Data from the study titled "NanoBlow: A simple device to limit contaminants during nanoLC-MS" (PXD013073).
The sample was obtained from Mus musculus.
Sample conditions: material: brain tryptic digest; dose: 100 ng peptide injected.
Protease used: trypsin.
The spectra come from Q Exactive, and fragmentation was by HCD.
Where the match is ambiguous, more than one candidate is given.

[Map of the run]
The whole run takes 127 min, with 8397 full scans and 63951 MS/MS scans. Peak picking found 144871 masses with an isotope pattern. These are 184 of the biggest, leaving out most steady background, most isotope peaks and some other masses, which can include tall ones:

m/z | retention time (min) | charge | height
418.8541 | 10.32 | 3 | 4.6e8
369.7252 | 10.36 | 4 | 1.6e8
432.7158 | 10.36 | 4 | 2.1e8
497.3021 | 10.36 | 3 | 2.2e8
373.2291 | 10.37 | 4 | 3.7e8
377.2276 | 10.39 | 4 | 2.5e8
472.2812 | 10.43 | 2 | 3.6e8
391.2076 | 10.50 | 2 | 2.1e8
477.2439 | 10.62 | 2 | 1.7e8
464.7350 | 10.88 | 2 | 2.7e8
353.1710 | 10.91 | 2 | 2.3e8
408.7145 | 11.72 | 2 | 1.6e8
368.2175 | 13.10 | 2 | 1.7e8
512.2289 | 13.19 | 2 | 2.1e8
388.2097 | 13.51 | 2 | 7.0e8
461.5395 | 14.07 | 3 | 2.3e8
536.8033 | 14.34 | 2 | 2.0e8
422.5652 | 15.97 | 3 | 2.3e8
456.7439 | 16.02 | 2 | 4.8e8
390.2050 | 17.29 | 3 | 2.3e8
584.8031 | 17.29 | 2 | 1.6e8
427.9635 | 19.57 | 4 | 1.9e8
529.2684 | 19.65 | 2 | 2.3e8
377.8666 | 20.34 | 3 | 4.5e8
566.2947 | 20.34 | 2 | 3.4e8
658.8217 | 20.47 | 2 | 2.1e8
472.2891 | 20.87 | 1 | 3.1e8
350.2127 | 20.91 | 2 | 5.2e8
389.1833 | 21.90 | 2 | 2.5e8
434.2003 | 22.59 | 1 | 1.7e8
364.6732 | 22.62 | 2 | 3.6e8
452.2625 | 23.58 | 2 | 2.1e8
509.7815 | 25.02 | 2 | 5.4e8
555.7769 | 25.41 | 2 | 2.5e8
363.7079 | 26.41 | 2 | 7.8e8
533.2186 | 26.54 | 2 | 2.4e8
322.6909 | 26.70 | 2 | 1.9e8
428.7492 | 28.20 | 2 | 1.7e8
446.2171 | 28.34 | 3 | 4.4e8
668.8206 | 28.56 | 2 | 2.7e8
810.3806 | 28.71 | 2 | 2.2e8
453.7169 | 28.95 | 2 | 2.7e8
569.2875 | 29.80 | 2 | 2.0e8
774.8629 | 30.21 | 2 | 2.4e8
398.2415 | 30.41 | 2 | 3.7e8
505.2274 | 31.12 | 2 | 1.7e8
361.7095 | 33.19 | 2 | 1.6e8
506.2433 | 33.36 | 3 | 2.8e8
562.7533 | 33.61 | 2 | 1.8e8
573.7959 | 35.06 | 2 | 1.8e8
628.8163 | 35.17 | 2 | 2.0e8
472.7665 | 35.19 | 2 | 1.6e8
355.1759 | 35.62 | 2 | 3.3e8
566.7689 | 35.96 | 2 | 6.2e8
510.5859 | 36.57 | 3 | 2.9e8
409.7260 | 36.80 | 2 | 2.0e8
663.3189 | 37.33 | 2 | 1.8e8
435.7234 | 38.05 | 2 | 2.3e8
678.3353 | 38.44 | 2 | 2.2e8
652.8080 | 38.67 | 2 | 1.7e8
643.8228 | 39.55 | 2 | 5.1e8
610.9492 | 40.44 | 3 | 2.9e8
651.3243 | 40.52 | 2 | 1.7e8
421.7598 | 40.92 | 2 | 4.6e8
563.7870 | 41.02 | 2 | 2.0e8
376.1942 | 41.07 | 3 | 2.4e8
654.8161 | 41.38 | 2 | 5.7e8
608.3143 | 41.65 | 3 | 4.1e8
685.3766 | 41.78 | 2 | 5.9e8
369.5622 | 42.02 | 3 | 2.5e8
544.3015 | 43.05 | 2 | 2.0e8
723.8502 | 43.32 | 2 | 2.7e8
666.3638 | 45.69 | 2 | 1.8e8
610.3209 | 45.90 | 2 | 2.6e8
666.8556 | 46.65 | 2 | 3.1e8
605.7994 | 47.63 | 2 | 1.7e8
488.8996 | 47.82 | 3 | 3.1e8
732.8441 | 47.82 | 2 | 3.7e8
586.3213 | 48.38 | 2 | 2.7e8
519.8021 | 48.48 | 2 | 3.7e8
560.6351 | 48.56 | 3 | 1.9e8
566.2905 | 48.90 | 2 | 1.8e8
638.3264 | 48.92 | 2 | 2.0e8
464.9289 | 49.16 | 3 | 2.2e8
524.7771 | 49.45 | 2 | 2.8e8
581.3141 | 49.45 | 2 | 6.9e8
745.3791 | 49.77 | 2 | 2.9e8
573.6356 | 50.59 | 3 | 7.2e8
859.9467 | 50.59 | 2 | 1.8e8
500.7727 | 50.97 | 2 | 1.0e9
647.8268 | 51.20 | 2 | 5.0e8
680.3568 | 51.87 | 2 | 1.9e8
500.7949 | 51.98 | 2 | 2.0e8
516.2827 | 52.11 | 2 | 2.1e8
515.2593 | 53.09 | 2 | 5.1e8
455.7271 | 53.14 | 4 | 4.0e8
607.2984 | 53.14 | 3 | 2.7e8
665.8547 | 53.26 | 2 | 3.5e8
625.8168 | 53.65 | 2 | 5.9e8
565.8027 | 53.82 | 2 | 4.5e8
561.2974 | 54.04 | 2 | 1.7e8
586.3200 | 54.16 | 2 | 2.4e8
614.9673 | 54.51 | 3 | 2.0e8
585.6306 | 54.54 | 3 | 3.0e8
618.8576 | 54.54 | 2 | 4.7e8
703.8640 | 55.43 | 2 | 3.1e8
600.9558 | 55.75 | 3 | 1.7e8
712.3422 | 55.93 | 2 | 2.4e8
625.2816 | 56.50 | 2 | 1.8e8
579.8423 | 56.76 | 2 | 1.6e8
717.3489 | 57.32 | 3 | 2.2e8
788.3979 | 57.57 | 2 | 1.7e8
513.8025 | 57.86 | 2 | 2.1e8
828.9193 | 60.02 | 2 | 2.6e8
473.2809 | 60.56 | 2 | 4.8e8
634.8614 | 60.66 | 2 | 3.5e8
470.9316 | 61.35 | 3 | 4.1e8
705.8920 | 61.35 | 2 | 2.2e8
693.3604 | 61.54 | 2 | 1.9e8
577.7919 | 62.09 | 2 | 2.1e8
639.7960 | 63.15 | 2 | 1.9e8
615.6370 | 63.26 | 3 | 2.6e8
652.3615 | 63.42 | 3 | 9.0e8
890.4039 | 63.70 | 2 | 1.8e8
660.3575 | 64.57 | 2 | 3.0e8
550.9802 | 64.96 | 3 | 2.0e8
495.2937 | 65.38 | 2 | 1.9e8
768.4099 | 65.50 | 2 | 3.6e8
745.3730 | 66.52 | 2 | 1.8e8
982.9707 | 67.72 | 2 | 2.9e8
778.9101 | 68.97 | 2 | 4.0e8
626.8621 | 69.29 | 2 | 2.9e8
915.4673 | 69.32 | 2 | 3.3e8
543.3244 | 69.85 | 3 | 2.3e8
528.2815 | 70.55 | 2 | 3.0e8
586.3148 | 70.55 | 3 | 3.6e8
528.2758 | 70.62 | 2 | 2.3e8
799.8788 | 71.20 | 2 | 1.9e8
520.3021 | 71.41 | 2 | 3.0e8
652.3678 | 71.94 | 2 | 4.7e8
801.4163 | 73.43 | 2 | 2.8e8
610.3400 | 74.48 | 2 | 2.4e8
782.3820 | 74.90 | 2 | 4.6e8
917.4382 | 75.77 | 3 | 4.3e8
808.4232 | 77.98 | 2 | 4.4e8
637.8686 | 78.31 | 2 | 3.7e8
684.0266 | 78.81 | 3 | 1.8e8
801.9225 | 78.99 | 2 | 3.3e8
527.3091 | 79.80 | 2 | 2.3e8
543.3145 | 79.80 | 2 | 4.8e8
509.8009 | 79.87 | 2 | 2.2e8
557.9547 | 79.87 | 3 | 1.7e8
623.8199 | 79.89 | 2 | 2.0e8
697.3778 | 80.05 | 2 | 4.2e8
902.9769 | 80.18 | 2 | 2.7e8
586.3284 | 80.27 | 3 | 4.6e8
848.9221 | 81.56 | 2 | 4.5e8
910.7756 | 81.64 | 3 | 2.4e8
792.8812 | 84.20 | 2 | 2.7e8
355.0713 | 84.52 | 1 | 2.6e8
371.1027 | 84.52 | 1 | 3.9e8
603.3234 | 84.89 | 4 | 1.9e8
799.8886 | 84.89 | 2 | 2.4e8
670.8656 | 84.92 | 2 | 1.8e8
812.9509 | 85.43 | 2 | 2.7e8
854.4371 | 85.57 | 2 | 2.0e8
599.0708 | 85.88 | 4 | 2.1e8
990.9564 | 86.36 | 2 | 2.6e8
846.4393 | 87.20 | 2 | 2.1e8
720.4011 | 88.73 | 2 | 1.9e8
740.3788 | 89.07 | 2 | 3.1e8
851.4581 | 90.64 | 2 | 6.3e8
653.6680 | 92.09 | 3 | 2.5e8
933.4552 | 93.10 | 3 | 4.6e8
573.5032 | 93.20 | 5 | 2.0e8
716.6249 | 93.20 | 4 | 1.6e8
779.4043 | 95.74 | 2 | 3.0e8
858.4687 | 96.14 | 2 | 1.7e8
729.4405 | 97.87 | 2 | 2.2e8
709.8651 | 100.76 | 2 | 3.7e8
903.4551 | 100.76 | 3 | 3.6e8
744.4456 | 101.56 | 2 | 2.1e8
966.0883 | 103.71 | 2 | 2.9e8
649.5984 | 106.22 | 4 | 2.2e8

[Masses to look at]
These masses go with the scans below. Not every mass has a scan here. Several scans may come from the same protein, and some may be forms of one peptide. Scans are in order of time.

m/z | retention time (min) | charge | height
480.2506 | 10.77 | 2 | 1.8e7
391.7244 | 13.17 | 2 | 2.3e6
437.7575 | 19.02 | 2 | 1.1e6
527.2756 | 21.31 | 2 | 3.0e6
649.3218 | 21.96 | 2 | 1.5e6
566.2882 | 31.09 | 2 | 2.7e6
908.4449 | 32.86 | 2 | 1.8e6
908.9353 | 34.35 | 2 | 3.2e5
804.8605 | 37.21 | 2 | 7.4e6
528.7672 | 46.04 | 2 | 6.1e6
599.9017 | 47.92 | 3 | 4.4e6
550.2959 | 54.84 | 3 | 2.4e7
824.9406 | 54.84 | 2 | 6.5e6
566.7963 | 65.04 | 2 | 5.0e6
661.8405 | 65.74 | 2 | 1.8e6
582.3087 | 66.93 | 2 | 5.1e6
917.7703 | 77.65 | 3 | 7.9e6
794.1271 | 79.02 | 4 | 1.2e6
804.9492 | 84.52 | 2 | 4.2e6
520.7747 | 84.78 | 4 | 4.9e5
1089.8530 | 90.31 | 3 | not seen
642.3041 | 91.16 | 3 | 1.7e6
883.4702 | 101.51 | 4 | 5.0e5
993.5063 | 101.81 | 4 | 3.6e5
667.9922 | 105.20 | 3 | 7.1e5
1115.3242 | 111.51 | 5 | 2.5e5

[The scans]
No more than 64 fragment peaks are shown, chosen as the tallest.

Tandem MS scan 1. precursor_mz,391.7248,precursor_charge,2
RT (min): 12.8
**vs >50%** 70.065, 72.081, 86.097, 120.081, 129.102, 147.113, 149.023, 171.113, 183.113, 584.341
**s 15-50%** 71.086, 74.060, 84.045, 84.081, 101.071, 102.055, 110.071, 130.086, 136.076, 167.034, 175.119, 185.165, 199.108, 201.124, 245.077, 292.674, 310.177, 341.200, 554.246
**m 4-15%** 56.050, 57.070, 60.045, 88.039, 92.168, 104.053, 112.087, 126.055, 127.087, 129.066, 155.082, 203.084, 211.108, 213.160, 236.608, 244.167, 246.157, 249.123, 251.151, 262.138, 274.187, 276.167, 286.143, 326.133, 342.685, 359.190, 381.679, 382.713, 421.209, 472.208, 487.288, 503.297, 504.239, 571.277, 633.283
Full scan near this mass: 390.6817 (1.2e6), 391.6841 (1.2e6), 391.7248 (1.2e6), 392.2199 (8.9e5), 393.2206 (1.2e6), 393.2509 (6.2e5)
First choice: TPPPGSVK
Estimated probability: 0.65
Other candidates: none of these - 0.35
Fragment matches: imm. S (60.05); imm. P (70.07); imm. V (72.08); a1 (74.06); imm. K-NH3 (84.08); y1-H2O (129.10); y1-NH3 (130.09); y1 (147.11); a2 (171.11); b2 (199.11); y6²⁺ (292.67); y7²⁺ (341.20); y5 (487.29); y6 (584.34)

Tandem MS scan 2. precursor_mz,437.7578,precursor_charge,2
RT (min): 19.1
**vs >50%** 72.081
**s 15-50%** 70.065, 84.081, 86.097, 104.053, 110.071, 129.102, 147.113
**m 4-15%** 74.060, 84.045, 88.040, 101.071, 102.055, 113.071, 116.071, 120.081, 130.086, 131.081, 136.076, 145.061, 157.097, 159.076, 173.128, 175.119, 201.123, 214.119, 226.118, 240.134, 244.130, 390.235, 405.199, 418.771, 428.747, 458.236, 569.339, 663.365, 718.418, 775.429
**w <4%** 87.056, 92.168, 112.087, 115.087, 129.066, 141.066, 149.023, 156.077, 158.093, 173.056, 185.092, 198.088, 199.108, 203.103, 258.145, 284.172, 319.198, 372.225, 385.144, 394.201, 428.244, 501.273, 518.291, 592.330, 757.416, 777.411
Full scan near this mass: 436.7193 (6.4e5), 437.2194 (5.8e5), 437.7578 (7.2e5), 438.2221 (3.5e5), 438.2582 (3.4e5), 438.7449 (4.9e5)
First choice: VGSLQATAK
Estimated probability: 0.99
Other candidates: none in contention
Fragment matches: imm. V (72.08); imm. T (74.06); imm. Q-NH3 (84.05); imm. K-NH3 (84.08); imm. L/I (86.10); imm. Q (101.07); a2 (129.10); y1-NH3 (130.09); internal GS (145.06); y1 (147.11); b2 (157.10); y2-NH3 (201.12); b3-H2O (226.12); internal GSL-H2O (240.13); b3 (244.13); internal GSL (258.15); y3 (319.20); y4-H2O (372.23); y4 (390.24); p-H2O²⁺ (428.75); y5 (518.29); y8-H2O (757.42); y8 (775.43)

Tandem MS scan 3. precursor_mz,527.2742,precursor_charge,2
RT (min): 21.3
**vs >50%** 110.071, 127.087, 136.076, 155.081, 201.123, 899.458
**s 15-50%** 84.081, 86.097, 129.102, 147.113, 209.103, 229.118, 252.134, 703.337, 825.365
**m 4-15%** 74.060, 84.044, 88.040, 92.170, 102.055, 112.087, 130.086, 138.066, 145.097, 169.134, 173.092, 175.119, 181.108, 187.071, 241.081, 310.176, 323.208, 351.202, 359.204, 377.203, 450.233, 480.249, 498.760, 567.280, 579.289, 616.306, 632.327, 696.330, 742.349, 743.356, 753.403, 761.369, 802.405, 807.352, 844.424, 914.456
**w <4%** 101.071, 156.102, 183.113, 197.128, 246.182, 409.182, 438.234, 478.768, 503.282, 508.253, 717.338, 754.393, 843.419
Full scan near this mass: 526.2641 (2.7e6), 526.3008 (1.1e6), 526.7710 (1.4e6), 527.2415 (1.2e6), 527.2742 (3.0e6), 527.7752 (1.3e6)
First choice: GPPVSGAEPSR
Estimated probability: 0.99
Other candidates: none in contention
Fragment matches: imm. E-H2O (84.04); imm. E (102.06); imm. R-NH3 (112.09); a2 (127.09); b2 (155.08); y1 (175.12); b3 (252.13); a4 (323.21); b4 (351.20); y3 (359.20); b5 (438.23); y9²⁺ (450.23); y10²⁺ (498.76); y6 (616.31); y7 (703.34); y8 (802.41); y9 (899.46)
Probable second peptide in the scan: HAEAVAYYK/2 at m/z 526.26, with y1 (147.11); b2 (209.10); y2 (310.18); b4 (409.18); b5 (508.25); b6 (579.29); b7 (742.35); y7 (843.42); y8 (914.46)

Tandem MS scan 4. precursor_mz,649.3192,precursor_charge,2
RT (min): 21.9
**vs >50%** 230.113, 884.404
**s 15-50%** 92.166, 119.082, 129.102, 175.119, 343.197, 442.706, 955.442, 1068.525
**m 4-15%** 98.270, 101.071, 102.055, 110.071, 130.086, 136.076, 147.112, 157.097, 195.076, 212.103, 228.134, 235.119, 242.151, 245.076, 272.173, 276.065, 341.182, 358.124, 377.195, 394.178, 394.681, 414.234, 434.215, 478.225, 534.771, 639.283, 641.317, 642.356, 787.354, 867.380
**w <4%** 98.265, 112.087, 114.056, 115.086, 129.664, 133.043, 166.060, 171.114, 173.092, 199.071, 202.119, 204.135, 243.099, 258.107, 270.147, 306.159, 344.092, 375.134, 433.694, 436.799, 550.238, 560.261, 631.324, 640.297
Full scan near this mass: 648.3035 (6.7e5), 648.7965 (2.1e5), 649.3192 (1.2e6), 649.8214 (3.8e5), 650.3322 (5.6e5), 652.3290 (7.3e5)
First choice: TQLAPHSEQMR
Estimated probability: 0.99
Other candidates: none in contention
Fragment matches: imm. Q (101.07); imm. E (102.06); imm. H (110.07); imm. R-NH3 (112.09); y1 (175.12); a2 (202.12); b2-H2O (212.10); b2 (230.11); internal PH (235.12); internal QL (242.15); internal EQ (258.11); y2 (306.16); b3 (343.20); y6²⁺ (394.18); y6²⁺ iso1 (394.68); b4 (414.23); y3 (434.22); y7²⁺ (442.71); y8²⁺ (478.23); y9²⁺ (534.77); b6-NH3 (631.32); y6 (787.35); y7-NH3 (867.38); y7 (884.40); y8 (955.44); y9 (1068.53)

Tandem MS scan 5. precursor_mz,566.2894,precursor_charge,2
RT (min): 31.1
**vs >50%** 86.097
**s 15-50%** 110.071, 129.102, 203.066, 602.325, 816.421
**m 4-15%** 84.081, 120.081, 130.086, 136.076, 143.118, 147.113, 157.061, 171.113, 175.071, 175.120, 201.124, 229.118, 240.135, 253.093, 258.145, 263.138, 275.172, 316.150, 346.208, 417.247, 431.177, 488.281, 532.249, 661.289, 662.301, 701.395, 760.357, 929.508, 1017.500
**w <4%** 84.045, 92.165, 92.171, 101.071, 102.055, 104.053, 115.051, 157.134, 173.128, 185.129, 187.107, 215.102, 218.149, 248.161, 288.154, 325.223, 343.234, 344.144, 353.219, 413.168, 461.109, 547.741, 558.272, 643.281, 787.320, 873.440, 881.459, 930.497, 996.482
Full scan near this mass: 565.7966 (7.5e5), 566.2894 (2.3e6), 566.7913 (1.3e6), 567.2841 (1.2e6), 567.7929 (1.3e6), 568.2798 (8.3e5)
First choice: SDIDVNAAAGAK
Estimated probability: 0.99
Other candidates: none in contention
Fragment matches: imm. K-NH3 (84.08); imm. L/I (86.10); y1-H2O (129.10); y1-NH3 (130.09); y1 (147.11); a2 (175.07); internal DV-CO (187.11); y2-NH3 (201.12); b2 (203.07); internal DV (215.10); y2 (218.15); internal DI (229.12); y3-NH3 (258.15); y3 (275.17); a3 (288.15); b3 (316.15); internal DID (344.14); y4 (346.21); b4-H2O (413.17); y5 (417.25); b4 (431.18); y6 (488.28); y7 (602.33); y8 (701.40); y9 (816.42); y10 (929.51)

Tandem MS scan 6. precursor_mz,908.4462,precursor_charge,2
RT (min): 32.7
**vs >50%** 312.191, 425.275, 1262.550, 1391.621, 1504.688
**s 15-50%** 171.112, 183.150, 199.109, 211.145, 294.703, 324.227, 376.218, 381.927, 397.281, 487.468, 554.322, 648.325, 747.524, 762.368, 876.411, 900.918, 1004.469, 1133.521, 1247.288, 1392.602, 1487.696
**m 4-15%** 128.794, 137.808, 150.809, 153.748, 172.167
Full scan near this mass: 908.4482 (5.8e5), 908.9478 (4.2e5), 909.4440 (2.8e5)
First choice: TPIIEEEQNNSANTQK
Estimated probability: 0.99
Other candidates: none in contention
Fragment matches: a2 (171.11); internal PI-CO (183.15); b2 (199.11); internal PI (211.15); b3 (312.19); internal PII (324.23); y3 (376.22); a4 (397.28); b4 (425.28); b5 (554.32); y6 (648.33); y7 (762.37); y8 (876.41); y9 (1004.47); y10 (1133.52); y11 (1262.55); y12 (1391.62); y13 (1504.69)

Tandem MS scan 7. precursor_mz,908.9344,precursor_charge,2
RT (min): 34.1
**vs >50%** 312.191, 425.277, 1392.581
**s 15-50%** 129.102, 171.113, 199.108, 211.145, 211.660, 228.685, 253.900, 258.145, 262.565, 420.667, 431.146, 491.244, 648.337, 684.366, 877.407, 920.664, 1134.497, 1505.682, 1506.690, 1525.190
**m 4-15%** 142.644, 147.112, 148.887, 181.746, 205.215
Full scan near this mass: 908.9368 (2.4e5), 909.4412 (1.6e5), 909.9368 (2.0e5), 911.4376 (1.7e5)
First choice: TPIIEEEQNN(deam)SANTQK
Estimated probability: 0.30
Other candidates: TPIIEEEQNNSANTQ(deam)K - 0.25; TPIIEEEQNNSAN(deam)TQK - 0.20; TPIIEEEQN(deam)NSANTQK - 0.10; none of these - 0.15
Fragment matches for the first candidate: y1-H2O (129.10); y1 (147.11); a2 (171.11); b2 (199.11); internal PI (211.15); y2-NH3 (258.15); b3 (312.19); b4 (425.28); y6 (648.34); y8 (877.41); y10 (1134.50); y12 (1392.58); y13 (1505.68); y13 iso1 (1506.69)

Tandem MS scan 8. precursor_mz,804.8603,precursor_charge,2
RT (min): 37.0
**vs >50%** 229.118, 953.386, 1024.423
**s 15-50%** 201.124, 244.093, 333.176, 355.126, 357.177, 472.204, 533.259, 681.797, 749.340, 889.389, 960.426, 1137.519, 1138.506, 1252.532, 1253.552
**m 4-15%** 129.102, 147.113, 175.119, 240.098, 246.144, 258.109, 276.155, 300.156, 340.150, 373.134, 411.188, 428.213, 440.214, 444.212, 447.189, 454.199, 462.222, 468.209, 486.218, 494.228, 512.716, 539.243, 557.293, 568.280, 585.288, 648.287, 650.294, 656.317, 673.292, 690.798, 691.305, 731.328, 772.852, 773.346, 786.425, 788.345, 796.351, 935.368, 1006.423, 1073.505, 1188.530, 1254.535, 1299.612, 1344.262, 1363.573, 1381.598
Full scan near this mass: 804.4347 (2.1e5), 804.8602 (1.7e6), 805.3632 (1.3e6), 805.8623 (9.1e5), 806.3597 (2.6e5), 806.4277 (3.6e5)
First choice: VEQDLAM(ox)GTDAEGEK
Estimated probability: 0.99
Other candidates: none in contention
Fragment matches: y1-H2O (129.10); y1 (147.11); a2 (201.12); b2 (229.12); internal EQ-H2O (240.10); internal QD (244.09); internal EQ (258.11); y2 (276.16); internal DLA (300.16); y3 (333.18); b3-NH3 (340.15); internal EQD-H2O (355.13); b3 (357.18); internal EQD (373.13); internal QDLA (428.21); y4-H2O (444.21); internal DLAM(ox) (447.19); b4-H2O (454.20); y4 (462.22); b4 (472.20); internal EQDL (486.22); y10²⁺ (512.72); y5 (533.26); a5 (557.29); b5 (585.29); y6 (648.29); b6 (656.32); y13-H2O²⁺ (681.80); y13²⁺ (690.80); y7-H2O (731.33); y7 (749.34); p-CH4SO²⁺ (772.85); y8-H2O (788.35); p-NH3²⁺ (796.35); y9-CH4SO (889.39); y9-H2O (935.37); y9 (953.39); y10-CH4SO (960.43); y10-H2O (1006.42); y10 (1024.42); y11-CH4SO (1073.51); y11 (1137.52); y12 (1252.53); y13-NH3 (1363.57)

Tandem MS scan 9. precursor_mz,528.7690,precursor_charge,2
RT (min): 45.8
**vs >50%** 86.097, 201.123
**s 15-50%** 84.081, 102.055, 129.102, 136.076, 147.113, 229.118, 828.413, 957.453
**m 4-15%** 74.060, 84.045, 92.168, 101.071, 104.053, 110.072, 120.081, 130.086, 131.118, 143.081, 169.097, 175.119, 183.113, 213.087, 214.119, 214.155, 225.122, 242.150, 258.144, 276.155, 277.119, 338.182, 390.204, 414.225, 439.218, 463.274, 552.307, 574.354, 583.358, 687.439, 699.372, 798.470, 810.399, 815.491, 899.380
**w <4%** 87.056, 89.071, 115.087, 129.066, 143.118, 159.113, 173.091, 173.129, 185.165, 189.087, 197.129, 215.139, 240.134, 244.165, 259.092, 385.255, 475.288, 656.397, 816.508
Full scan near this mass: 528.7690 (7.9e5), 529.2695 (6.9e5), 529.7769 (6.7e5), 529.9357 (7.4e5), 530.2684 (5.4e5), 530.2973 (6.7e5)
First choice: VEEFLYEK
Estimated probability: 0.99
Other candidates: none in contention
Fragment matches: imm. E-H2O (84.05); imm. K-NH3 (84.08); imm. L/I (86.10); imm. E (102.06); imm. F (120.08); y1-H2O (129.10); y1-NH3 (130.09); imm. Y (136.08); y1 (147.11); a2 (201.12); b2 (229.12); y2-H2O (258.14); internal EE (259.09); y2 (276.16); internal EF (277.12); internal EFL (390.20); y3 (439.22); y4 (552.31); y5 (699.37); y6-H2O (810.40); y6 (828.41); y7 (957.45)

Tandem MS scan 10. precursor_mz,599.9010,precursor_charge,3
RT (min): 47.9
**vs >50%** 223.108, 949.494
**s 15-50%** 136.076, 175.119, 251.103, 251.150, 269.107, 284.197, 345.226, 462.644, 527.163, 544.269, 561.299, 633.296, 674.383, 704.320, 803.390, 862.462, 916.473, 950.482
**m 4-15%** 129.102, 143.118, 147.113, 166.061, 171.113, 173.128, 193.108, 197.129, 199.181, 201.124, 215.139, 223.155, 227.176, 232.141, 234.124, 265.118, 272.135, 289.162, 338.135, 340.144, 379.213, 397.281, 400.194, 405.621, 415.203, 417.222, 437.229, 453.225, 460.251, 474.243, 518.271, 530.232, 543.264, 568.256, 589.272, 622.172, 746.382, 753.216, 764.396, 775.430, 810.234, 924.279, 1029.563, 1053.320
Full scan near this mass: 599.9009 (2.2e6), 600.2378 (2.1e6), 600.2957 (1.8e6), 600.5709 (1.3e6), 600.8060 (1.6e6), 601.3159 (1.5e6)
First choice: HMALDMGNEIDTQNR plus an iron(III) ion in place of three protons (+52.911 Da), site not determined
Estimated probability: 0.40
Other candidates: none of these - 0.60
Fragment matches: y1 (175.12); b2 (269.11); y2-NH3 (272.14); y2 (289.16); b3 (340.14); y3-NH3 (400.19); y3 (417.22); b4 (453.23); y4 (518.27); y10²⁺ (589.27); y5 (633.30); y6 (746.38)

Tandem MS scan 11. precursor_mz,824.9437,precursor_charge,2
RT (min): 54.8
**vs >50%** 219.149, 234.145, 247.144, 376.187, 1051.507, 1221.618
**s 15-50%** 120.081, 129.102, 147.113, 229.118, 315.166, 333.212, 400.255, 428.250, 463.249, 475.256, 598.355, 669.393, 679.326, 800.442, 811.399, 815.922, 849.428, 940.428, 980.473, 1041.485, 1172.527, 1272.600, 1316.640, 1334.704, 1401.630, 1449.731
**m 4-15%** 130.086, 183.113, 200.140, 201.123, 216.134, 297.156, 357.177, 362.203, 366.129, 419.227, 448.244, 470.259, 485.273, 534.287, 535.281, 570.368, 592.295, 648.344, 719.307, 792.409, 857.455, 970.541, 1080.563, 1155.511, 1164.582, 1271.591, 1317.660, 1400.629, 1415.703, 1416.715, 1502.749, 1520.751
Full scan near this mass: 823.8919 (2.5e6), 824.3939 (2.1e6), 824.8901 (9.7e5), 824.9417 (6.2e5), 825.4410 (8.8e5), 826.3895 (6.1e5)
First choice: KADIGIAMGISGSDVSK
Estimated probability: 0.90
Other candidates: none in contention
Fragment matches: y1-H2O (129.10); y1-NH3 (130.09); y1 (147.11); b2-NH3 (183.11); b2 (200.14); internal IS (201.12); y2-H2O (216.13); internal DI (229.12); y2 (234.15); b3-H2O (297.16); b3 (315.17); y3 (333.21); internal ADIG (357.18); a4 (400.26); b4 (428.25); y4 (448.24); b5 (485.27); y5 (535.28); y6 (592.30); b6 (598.36); b7 (669.39); y7 (679.33); y8 (792.41); b8 (800.44); p-H2O²⁺ (815.92); y9 (849.43); b9 (857.46); b10 (970.54); y10 (980.47); y11 (1051.51); y12 (1164.58); y13 (1221.62); b14 (1316.64); y14-NH3 (1317.66); y14 (1334.70); b15 (1415.70); b15 iso1 (1416.72); y15 (1449.73); b16 (1502.75); y16 (1520.75)
Probable second peptide in the scan: FVEVMTEYNATQSK/2 at m/z 823.89, with b2 (247.14); y3 (362.20); b3 (376.19); y4 (463.25); b4 (475.26); y5 (534.29); y7 (811.40); y9 (1041.49); y10 (1172.53); y11 (1271.59); y12 (1400.63)

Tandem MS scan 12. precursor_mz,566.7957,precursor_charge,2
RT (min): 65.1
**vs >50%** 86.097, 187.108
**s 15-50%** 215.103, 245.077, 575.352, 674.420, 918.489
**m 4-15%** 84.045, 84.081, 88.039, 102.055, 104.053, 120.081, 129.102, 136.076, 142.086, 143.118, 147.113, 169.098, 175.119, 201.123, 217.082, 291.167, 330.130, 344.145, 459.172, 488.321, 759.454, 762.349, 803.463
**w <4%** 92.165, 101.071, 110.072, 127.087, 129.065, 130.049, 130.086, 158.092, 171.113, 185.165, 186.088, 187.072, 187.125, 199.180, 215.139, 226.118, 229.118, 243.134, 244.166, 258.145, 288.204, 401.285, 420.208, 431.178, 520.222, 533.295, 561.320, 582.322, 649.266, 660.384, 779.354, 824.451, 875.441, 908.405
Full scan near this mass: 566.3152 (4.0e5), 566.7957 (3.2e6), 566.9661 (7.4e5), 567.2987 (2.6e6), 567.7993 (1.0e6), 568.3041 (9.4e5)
First choice: DVDEVSSLLR
Estimated probability: 0.99
Other candidates: none in contention
Fragment matches: imm. E-H2O (84.05); imm. L/I (86.10); a1 (88.04); imm. E (102.06); y1-NH3 (158.09); y1 (175.12); a2 (187.11); internal SL (201.12); b2 (215.10); internal DE-CO (217.08); internal DE (245.08); y2 (288.20); b3 (330.13); internal VDE (344.15); y3 (401.29); a4 (431.18); b4 (459.17); y4 (488.32); y5 (575.35); y6 (674.42); y7 (803.46); y8 (918.49)
Probable second peptide in the scan: DIKPQLELIEDEEK/3 at m/z 566.97, with y1 (147.11); b2 (229.12); y4 (520.22); b5 (582.32); y5 (649.27); y6 (762.35); b7 (824.45); y7 (875.44)

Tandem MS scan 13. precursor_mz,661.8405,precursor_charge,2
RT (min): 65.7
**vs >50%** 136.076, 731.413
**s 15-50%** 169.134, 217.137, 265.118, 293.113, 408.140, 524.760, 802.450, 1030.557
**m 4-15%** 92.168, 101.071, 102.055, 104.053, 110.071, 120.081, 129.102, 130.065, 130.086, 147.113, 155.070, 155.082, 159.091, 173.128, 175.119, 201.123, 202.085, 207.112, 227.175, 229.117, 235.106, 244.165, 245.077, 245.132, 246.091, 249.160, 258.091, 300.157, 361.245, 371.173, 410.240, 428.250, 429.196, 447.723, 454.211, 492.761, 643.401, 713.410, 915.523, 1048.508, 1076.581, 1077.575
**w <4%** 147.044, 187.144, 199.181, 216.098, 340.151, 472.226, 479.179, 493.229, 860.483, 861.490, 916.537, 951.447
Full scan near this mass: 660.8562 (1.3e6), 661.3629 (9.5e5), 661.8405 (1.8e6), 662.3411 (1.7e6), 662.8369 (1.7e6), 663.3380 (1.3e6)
First choice: YEDLAPC(cam)ITLK
Estimated probability: 0.99
Other candidates: none in contention
Fragment matches: imm. E (102.06); y1-H2O (129.10); y1-NH3 (130.09); imm. Y (136.08); y1 (147.11); internal DL-CO (201.12); internal DL (229.12); internal ED (245.08); internal PC(cam) (258.09); a2 (265.12); b2 (293.11); internal DLA (300.16); y3 (361.25); internal PC(cam)I (371.17); b3 (408.14); internal EDLA (429.20); y6 (731.41); y7 (802.45); y9 (1030.56)

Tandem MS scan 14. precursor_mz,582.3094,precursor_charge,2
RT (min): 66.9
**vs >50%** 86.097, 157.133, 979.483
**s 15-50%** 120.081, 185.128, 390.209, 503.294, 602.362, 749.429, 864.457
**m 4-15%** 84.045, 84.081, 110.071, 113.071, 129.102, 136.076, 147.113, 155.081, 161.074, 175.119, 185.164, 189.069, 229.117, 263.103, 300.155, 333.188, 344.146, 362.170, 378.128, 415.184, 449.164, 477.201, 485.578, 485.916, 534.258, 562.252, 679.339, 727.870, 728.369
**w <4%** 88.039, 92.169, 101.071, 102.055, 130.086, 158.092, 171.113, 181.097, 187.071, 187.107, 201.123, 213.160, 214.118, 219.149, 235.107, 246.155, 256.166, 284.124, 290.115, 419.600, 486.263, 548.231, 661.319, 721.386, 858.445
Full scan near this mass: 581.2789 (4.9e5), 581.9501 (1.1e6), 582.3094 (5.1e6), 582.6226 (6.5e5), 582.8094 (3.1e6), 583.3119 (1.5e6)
First choice: ALDDFVLGSAR
Estimated probability: 0.99
Other candidates: none in contention
Fragment matches: imm. L/I (86.10); imm. D (88.04); imm. F (120.08); a2 (157.13); y1-NH3 (158.09); internal LG (171.11); y1 (175.12); b2 (185.13); internal VL-CO (185.16); internal LD-CO (201.12); internal VL (213.16); internal LD (229.12); internal DF-CO (235.11); y2 (246.16); internal DF (263.10); b3 (300.16); y3 (333.19); internal LDD (344.15); internal DFV (362.17); internal DDF (378.13); y4 (390.21); b4 (415.18); internal DDFV (477.20); y5-NH3 (486.26); y5 (503.29); a5 (534.26); b5 (562.25); y6 (602.36); b6 (661.32); y7 (749.43); y8 (864.46); y9 (979.48)

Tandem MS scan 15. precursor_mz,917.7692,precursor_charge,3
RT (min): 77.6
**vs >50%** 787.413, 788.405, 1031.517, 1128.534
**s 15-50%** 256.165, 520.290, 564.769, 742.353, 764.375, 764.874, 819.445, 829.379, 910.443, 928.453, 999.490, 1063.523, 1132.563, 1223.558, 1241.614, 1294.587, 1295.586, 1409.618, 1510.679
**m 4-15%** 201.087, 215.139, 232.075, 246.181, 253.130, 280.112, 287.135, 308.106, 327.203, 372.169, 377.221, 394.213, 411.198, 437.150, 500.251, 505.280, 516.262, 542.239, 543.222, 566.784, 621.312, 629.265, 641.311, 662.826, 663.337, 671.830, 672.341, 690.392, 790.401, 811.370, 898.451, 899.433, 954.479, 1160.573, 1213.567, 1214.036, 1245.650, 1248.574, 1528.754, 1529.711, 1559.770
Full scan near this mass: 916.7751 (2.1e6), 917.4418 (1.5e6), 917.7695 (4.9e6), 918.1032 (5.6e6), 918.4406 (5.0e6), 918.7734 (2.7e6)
First choice: AALANEDC(cam)PHIDQALTPDEGLPFTR
Estimated probability: 0.90
Other candidates: none in contention
Fragment matches: b3 (256.17); b4 (327.20); y9²⁺ (516.26); y4 (520.29); y10²⁺ (566.78); y6 (690.39); y9 (1031.52); y10 (1132.56); y11 (1245.65); y22²⁺ (1248.57); y14 (1559.77)
Probable second peptide in the scan: AYHEQLSVAEITNAC(cam)FEPANQMVK/3 at m/z 917.44, with y2 (246.18); b3 (372.17); y3 (377.22); y4 (505.28); b5 (629.27); b6 (742.35); y7 (787.41); b7 (829.38); b8 (928.45); b9 (999.49); y9 (1063.52); b10 (1128.53); y10 (1223.56); b11 (1241.61); y11 (1294.59)

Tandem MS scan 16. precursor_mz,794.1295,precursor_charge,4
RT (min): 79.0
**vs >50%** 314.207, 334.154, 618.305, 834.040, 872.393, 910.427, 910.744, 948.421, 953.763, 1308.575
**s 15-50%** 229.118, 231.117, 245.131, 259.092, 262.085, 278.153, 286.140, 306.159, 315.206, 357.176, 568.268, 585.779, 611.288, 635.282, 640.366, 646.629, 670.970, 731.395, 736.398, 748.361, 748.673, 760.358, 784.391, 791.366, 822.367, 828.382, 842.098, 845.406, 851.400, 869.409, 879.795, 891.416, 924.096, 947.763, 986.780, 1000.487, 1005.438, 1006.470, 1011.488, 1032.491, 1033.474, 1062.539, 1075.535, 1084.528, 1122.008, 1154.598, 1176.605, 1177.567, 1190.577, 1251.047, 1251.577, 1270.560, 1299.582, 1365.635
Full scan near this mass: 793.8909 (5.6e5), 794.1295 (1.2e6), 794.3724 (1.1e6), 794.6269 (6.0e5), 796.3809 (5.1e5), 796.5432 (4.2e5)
First choice: TLVMLDEQGEQLDRVEEGMNHINQDMK selected as M+1
Estimated probability: 0.75
Other candidates: TLVMLDEQ(deam)GEQLDRVEEGMNHINQDMK - 0.10; none of these - 0.15
Fragment matches for the first candidate: y2 (278.15); b3 (314.21); internal QLD (357.18); y5 (635.28); y6 (748.36); b7-H2O (784.39); y21³⁺ (834.04); y22³⁺ (872.39); y24³⁺ (953.76); y25³⁺ (986.78); y19²⁺ (1122.01); y22-NH3²⁺ (1299.58)

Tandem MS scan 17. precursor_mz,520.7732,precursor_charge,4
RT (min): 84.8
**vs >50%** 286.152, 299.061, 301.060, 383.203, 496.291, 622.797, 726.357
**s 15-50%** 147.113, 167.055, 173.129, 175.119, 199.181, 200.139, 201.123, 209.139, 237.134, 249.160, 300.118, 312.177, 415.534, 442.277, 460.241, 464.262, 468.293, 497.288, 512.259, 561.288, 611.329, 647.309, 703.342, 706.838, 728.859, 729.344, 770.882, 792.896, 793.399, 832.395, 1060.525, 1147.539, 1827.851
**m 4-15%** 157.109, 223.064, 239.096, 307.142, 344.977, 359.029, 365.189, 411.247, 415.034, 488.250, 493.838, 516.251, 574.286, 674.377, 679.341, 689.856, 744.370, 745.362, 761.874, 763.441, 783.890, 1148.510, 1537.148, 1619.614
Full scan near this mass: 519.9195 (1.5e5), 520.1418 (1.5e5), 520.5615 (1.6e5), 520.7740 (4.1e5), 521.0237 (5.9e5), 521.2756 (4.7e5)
First choice: REPLPSLEAVYLITPSEK + a calcium ion in place of two protons (+37.947 Da) (site open)
Estimated probability: 0.90
Other candidates: none in contention
Fragment matches: y1 (147.11); b2 (286.15); b3-H2O (365.19); b3 (383.20); y4 (460.24); a4 (468.29); b4 (496.29); b9²⁺ (516.25); y5 (561.29); b11²⁺ (647.31); y6 (674.38); y13²⁺ (744.37); y14-H2O²⁺ (783.89); y14²⁺ (792.90); y14²⁺ iso1 (793.40)

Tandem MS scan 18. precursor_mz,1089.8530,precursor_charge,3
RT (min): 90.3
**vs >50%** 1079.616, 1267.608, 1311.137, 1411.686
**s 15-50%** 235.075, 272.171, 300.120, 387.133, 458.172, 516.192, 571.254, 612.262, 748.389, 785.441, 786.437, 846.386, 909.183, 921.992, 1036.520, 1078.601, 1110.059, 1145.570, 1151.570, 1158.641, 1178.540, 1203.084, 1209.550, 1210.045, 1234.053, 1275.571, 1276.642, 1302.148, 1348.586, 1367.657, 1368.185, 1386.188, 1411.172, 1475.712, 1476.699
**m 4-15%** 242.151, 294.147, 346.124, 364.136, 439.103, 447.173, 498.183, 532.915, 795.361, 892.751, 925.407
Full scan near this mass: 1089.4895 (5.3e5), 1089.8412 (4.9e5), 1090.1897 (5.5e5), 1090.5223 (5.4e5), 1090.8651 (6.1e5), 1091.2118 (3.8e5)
First choice: STEESLSEDAFTESELSPIREELLSSEPR
Estimated probability: 0.90
Other candidates: none in contention
Fragment matches: y2 (272.17); b3-H2O (300.12); internal EES (346.12); b4 (447.17); b5-H2O (516.19); y13-NH3²⁺ (748.39); y18²⁺ (1036.52); y19²⁺ (1110.06); y20²⁺ (1145.57); y21²⁺ (1203.08); b22²⁺ (1234.05); y22²⁺ (1267.61); y23-H2O²⁺ (1302.15); y23²⁺ (1311.14); y24²⁺ (1367.66); y25²⁺ (1411.17); y26²⁺ (1475.71)

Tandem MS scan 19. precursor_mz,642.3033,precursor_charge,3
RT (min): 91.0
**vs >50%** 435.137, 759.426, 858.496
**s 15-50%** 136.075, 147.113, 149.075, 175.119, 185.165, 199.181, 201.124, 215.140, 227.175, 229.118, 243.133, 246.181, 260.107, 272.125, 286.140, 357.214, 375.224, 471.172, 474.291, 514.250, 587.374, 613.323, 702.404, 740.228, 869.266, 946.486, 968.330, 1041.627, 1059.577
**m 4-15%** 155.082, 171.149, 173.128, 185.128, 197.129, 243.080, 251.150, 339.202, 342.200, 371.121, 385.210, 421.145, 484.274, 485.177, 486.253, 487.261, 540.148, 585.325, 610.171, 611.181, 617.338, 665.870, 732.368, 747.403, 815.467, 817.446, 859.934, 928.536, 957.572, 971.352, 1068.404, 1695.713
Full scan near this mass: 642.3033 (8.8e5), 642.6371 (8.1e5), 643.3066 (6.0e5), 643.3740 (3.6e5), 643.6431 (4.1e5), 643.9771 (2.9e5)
First choice: no confident match

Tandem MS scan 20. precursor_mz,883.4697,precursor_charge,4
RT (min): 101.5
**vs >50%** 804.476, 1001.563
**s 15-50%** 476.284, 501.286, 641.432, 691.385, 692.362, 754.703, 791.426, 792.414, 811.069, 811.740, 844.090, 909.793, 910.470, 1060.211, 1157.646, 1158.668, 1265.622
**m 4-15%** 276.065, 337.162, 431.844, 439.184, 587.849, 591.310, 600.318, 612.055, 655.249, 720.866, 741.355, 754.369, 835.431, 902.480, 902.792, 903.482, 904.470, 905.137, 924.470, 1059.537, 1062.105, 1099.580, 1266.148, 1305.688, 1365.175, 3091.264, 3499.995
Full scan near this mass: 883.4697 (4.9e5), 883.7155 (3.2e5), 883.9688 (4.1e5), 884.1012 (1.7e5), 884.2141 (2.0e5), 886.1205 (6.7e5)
First choice: LIQHAQIPPEDSEIITNMAHLGVPIVTDSTLR with a sodium ion in place of a proton (+21.982 Da); the site is not settled
Estimated probability: 0.40
Other candidates: none of these - 0.60
Fragment matches: internal QHA (337.16); y4 (476.28); y9²⁺ (501.29); y5 (591.31); b6 (691.39); y6 (692.36); b20³⁺ (754.37); b20³⁺ iso1 (754.70); y7 (791.43); b7 (804.48); b22³⁺ (811.07); b23³⁺ (844.09); b16²⁺ (904.47); y25³⁺ (909.79); y9 (1001.56); y29³⁺ (1059.54); y11 (1157.65); b23²⁺ (1265.62)

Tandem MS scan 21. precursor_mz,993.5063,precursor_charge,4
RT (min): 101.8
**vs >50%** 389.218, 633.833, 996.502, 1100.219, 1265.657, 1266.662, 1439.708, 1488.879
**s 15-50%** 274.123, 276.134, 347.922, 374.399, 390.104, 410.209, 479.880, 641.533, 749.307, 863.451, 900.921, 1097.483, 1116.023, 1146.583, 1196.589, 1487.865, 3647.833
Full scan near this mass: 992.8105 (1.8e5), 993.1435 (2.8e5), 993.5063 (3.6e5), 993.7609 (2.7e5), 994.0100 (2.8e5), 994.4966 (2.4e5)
First choice: not identified

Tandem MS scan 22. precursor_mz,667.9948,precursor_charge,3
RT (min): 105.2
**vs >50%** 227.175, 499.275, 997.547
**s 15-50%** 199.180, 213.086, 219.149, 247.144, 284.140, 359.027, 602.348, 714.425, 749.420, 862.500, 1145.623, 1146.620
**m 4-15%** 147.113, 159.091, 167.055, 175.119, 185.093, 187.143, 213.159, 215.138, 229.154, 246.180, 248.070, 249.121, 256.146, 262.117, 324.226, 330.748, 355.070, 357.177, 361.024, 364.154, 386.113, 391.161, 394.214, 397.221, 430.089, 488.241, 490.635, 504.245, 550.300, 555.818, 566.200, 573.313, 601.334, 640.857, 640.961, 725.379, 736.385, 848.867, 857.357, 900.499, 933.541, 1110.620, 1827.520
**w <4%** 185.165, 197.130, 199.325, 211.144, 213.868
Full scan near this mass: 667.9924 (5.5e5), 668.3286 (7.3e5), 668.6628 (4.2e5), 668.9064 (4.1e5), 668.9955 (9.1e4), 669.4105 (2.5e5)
First choice: VFFTDSC(cam)PDALFNELVK
Estimated probability: 0.99
Other candidates: none in contention
Fragment matches: y1 (147.11); a2 (219.15); y2-NH3 (229.15); y2 (246.18); b2 (247.14); internal NEL (357.18); internal FNE (391.16); b3 (394.21); internal LFNE (504.25); y10²⁺ (573.31); y5 (602.35); y6 (749.42); b7 (857.36); y7 (862.50); y8 (933.54); y10 (1145.62); y10 iso1 (1146.62)

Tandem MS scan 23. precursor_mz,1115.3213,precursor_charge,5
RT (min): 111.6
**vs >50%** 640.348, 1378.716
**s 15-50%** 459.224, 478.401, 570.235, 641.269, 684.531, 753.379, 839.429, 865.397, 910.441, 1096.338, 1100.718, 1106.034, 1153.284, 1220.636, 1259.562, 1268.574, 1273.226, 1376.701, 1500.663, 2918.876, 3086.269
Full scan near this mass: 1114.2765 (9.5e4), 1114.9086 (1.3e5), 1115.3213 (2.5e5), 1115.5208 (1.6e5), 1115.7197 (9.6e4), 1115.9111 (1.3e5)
First choice: not identified

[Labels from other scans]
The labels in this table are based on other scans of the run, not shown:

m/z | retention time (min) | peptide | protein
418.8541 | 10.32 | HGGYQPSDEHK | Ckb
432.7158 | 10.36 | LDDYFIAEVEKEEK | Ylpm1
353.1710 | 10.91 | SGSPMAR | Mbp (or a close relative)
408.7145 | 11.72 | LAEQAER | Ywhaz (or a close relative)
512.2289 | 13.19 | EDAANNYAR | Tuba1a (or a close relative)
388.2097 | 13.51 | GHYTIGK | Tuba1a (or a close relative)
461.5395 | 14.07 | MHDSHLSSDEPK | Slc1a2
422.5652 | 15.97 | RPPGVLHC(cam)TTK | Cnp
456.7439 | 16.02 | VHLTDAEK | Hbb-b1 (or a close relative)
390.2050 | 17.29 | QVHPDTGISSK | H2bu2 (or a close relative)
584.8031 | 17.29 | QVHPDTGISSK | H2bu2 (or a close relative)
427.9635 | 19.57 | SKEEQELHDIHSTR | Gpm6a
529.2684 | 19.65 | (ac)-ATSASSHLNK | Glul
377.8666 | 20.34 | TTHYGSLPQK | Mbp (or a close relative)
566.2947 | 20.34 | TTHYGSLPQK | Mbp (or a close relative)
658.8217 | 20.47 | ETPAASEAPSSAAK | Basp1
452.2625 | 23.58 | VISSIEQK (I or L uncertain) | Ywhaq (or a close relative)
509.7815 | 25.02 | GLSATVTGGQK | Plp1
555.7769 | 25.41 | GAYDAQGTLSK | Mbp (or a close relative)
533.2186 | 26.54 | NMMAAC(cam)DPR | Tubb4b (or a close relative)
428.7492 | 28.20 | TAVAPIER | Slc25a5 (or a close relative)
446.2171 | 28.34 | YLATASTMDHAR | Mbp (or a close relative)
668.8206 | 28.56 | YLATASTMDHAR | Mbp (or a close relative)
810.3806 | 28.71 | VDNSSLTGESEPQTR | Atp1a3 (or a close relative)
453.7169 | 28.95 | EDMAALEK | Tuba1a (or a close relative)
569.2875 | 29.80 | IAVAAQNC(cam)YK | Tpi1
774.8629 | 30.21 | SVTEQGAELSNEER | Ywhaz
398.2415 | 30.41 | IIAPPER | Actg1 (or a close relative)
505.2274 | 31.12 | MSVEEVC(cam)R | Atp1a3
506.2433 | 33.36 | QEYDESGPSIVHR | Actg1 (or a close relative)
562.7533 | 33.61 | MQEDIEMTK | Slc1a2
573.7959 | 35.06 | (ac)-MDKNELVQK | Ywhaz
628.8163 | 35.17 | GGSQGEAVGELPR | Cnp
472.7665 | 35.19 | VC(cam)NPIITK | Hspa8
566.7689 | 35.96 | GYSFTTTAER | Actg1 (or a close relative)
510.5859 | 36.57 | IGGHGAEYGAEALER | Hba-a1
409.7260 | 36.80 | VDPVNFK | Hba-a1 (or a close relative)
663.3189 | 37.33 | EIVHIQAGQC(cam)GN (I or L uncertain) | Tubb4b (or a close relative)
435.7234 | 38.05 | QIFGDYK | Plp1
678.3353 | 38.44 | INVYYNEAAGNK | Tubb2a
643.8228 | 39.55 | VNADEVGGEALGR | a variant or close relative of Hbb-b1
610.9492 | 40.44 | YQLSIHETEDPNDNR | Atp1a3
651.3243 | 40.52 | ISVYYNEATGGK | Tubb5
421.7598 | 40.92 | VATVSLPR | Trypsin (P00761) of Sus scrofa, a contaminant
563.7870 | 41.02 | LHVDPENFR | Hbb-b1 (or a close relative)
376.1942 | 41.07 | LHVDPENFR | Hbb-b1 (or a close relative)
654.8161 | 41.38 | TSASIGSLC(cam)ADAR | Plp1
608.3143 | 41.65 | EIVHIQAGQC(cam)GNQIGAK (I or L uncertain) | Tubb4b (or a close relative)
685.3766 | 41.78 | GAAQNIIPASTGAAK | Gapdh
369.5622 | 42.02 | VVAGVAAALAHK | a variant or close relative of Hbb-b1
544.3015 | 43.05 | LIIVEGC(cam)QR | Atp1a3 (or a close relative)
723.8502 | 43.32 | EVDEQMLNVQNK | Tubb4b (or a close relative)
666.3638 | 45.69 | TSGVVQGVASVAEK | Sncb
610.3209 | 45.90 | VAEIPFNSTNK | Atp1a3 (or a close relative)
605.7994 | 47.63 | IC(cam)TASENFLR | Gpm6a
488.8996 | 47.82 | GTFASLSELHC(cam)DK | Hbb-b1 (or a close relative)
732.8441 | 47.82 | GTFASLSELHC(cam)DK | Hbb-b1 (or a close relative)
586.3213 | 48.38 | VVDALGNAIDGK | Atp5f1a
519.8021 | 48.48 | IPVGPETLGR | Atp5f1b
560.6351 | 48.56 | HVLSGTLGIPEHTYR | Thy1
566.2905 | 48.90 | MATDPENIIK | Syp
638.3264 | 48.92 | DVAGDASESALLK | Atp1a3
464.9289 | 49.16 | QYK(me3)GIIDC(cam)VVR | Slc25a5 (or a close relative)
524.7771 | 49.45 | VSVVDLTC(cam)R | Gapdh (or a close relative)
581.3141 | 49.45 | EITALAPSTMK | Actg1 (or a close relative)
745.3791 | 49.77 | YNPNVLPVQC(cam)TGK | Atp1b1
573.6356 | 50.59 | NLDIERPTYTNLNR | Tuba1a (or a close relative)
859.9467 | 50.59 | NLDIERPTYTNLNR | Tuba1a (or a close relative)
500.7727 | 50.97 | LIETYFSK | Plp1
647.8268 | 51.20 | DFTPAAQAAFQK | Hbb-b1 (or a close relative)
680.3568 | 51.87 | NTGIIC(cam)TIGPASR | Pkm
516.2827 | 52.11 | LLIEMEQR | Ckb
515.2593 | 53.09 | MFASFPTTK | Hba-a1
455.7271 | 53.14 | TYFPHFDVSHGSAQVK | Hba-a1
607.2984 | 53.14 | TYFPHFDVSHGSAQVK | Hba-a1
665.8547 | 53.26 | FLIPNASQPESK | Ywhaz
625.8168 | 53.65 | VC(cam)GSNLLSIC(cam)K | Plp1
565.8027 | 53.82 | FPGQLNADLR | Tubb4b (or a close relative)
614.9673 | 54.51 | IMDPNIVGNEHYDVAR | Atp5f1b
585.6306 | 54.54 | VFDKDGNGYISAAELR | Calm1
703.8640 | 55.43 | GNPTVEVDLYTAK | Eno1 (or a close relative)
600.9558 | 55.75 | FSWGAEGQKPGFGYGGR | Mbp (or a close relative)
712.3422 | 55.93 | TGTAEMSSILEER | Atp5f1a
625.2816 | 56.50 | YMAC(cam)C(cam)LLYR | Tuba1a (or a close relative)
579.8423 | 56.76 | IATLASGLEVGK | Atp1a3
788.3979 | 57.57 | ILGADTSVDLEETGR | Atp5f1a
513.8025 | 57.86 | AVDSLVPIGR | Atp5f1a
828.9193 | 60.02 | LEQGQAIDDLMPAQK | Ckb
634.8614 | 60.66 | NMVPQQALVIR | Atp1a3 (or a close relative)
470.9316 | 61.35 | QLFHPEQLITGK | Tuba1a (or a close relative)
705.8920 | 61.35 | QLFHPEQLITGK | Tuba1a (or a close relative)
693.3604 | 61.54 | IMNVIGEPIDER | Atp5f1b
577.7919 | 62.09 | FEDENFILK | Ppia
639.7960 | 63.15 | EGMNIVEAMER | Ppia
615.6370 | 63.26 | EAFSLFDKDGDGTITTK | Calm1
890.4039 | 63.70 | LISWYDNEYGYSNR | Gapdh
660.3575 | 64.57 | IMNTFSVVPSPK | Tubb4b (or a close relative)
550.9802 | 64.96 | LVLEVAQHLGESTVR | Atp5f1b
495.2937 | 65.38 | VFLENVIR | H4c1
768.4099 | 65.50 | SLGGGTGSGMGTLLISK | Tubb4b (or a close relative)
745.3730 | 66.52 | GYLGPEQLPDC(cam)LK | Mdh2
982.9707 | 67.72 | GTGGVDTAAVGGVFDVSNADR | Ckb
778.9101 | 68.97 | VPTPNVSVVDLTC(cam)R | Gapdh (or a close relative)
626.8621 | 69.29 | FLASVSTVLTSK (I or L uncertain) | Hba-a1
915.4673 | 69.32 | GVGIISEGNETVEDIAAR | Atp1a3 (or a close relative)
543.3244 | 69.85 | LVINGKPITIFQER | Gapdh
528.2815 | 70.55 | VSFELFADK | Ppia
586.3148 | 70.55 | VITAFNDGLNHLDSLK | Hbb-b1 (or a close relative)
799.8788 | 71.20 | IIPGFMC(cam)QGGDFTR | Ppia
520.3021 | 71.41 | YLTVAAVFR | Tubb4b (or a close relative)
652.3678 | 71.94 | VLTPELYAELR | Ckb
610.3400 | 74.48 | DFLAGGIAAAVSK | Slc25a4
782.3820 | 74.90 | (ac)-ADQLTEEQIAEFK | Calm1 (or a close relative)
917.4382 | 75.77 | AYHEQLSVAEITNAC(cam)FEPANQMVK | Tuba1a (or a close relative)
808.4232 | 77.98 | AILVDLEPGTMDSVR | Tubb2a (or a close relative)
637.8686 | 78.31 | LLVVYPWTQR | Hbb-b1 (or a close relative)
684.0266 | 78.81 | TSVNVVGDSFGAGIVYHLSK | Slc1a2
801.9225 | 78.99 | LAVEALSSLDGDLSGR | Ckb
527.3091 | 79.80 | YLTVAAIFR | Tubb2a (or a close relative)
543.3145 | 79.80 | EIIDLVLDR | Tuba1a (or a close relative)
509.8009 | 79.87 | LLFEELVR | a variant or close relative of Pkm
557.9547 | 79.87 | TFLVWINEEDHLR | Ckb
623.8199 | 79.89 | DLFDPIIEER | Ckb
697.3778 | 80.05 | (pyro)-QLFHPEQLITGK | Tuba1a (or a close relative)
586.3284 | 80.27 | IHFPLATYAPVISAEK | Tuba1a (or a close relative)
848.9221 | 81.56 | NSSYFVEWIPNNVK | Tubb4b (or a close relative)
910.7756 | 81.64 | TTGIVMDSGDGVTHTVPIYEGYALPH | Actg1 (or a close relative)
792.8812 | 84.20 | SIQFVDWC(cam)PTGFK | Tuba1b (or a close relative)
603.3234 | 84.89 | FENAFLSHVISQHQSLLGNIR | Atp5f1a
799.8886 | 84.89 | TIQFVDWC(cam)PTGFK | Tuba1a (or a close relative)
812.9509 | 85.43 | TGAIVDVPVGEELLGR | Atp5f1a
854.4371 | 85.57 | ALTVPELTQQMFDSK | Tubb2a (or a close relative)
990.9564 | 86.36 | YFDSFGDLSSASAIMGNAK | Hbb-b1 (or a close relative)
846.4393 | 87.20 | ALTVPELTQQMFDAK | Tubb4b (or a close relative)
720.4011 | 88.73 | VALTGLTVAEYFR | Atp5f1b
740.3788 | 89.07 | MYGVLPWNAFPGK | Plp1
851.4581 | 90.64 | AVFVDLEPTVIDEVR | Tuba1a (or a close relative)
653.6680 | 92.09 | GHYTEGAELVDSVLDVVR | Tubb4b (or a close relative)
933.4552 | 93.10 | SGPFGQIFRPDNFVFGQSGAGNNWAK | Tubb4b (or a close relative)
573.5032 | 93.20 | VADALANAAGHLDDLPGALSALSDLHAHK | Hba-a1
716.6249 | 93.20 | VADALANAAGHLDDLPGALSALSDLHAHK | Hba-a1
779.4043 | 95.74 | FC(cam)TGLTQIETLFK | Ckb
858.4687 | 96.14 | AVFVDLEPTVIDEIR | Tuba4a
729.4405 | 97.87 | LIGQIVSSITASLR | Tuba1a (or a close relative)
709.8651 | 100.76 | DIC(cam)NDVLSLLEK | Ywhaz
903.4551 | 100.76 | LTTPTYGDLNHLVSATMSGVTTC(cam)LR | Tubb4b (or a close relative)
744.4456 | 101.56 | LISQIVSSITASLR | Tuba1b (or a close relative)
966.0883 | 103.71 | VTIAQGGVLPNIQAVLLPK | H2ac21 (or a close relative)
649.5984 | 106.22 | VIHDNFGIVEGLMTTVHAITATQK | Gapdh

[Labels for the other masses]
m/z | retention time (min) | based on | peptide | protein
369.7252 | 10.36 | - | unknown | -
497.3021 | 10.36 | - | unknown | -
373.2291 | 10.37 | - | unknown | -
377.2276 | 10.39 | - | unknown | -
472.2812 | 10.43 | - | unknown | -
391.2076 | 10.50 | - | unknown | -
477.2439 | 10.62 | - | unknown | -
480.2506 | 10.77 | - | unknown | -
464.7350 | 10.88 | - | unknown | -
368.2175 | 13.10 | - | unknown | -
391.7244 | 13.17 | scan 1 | TPPPGSVK (uncertain) | -
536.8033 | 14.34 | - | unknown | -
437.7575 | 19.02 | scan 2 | VGSLQATAK | Lrrc7
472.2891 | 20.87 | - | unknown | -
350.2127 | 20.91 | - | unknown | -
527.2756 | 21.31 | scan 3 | GPPVSGAEPSR | Araf
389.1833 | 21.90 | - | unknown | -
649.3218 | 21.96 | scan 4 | TQLAPHSEQMR | Apoa1
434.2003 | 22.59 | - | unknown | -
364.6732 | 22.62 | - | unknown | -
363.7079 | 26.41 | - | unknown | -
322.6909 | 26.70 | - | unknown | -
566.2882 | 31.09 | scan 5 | SDIDVNAAAGAK | Clasp2
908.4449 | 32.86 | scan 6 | TPIIEEEQNNSANTQK | Oxr1
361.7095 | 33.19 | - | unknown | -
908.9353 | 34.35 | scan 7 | TPIIEEEQNN(deam)SANTQK (site uncertain) | Oxr1
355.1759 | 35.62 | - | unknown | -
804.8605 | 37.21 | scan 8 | VEQDLAM(ox)GTDAEGEK | Stxbp1
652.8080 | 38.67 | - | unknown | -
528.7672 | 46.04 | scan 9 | VEEFLYEK | Sh3glb2
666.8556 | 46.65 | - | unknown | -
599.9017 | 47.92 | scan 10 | HMALDMGNEIDTQNR with an iron(III) ion in place of three protons (+52.911 Da); the site is not settled (only a guess) | Snap25, if the peptide is right
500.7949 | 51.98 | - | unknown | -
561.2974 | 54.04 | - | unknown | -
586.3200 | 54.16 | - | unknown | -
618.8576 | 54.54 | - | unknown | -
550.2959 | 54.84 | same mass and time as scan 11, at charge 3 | KADIGIAMGISGSDVSK | Atp1a2
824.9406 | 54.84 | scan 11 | KADIGIAMGISGSDVSK | Atp1a2
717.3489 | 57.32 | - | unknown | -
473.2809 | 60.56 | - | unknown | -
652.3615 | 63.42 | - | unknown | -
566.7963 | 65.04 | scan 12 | DVDEVSSLLR | Cct8
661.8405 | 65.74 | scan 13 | YEDLAPC(cam)ITLK | Tpp2
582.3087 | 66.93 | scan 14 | ALDDFVLGSAR | Praf2
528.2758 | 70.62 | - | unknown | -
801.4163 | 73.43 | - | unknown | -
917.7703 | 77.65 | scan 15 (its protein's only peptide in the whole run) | AALANEDC(cam)PHIDQALTPDEGLPFTR | Kcnc1 (rests on one peptide)
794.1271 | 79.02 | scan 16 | TLVMLDEQGEQLDRVEEGMNHINQDMK selected as M+1 (uncertain) | a variant or close relative of Snap25
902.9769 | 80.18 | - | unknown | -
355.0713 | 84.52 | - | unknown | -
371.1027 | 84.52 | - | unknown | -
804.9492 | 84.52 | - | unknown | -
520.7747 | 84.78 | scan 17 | REPLPSLEAVYLITPSEK with a calcium ion in place of two protons (+37.947 Da); the site is not settled | Stxbp1
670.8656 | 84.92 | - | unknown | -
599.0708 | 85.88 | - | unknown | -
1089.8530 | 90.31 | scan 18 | STEESLSEDAFTESELSPIREELLSSEPR | Oxr1
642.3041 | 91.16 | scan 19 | unknown | -
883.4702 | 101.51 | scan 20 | LIQHAQIPPEDSEIITNMAHLGVPIVTDSTLR and a sodium ion in place of a proton (+21.982 Da), position not fixed by the fragments (only a guess) | Stxbp1, if the peptide is right
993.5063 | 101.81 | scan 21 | unknown | -
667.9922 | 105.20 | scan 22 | VFFTDSC(cam)PDALFNELVK | Stxbp1
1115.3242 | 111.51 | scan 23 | unknown | -

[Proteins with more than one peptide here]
- Scans 6, 7 and 18: 2 peptides of Oxidation resistance protein 1 (Oxr1, Q4KMM3). These scans cover residues 44-59 and 330-358 of its 866 residues.
- Scans 8, 17 and 22: 3 peptides of Syntaxin-binding protein 1 (Stxbp1, O08599). These scans cover residues 65-82, 104-120 and 368-382 of its 594 residues. Scan 20 may belong here too.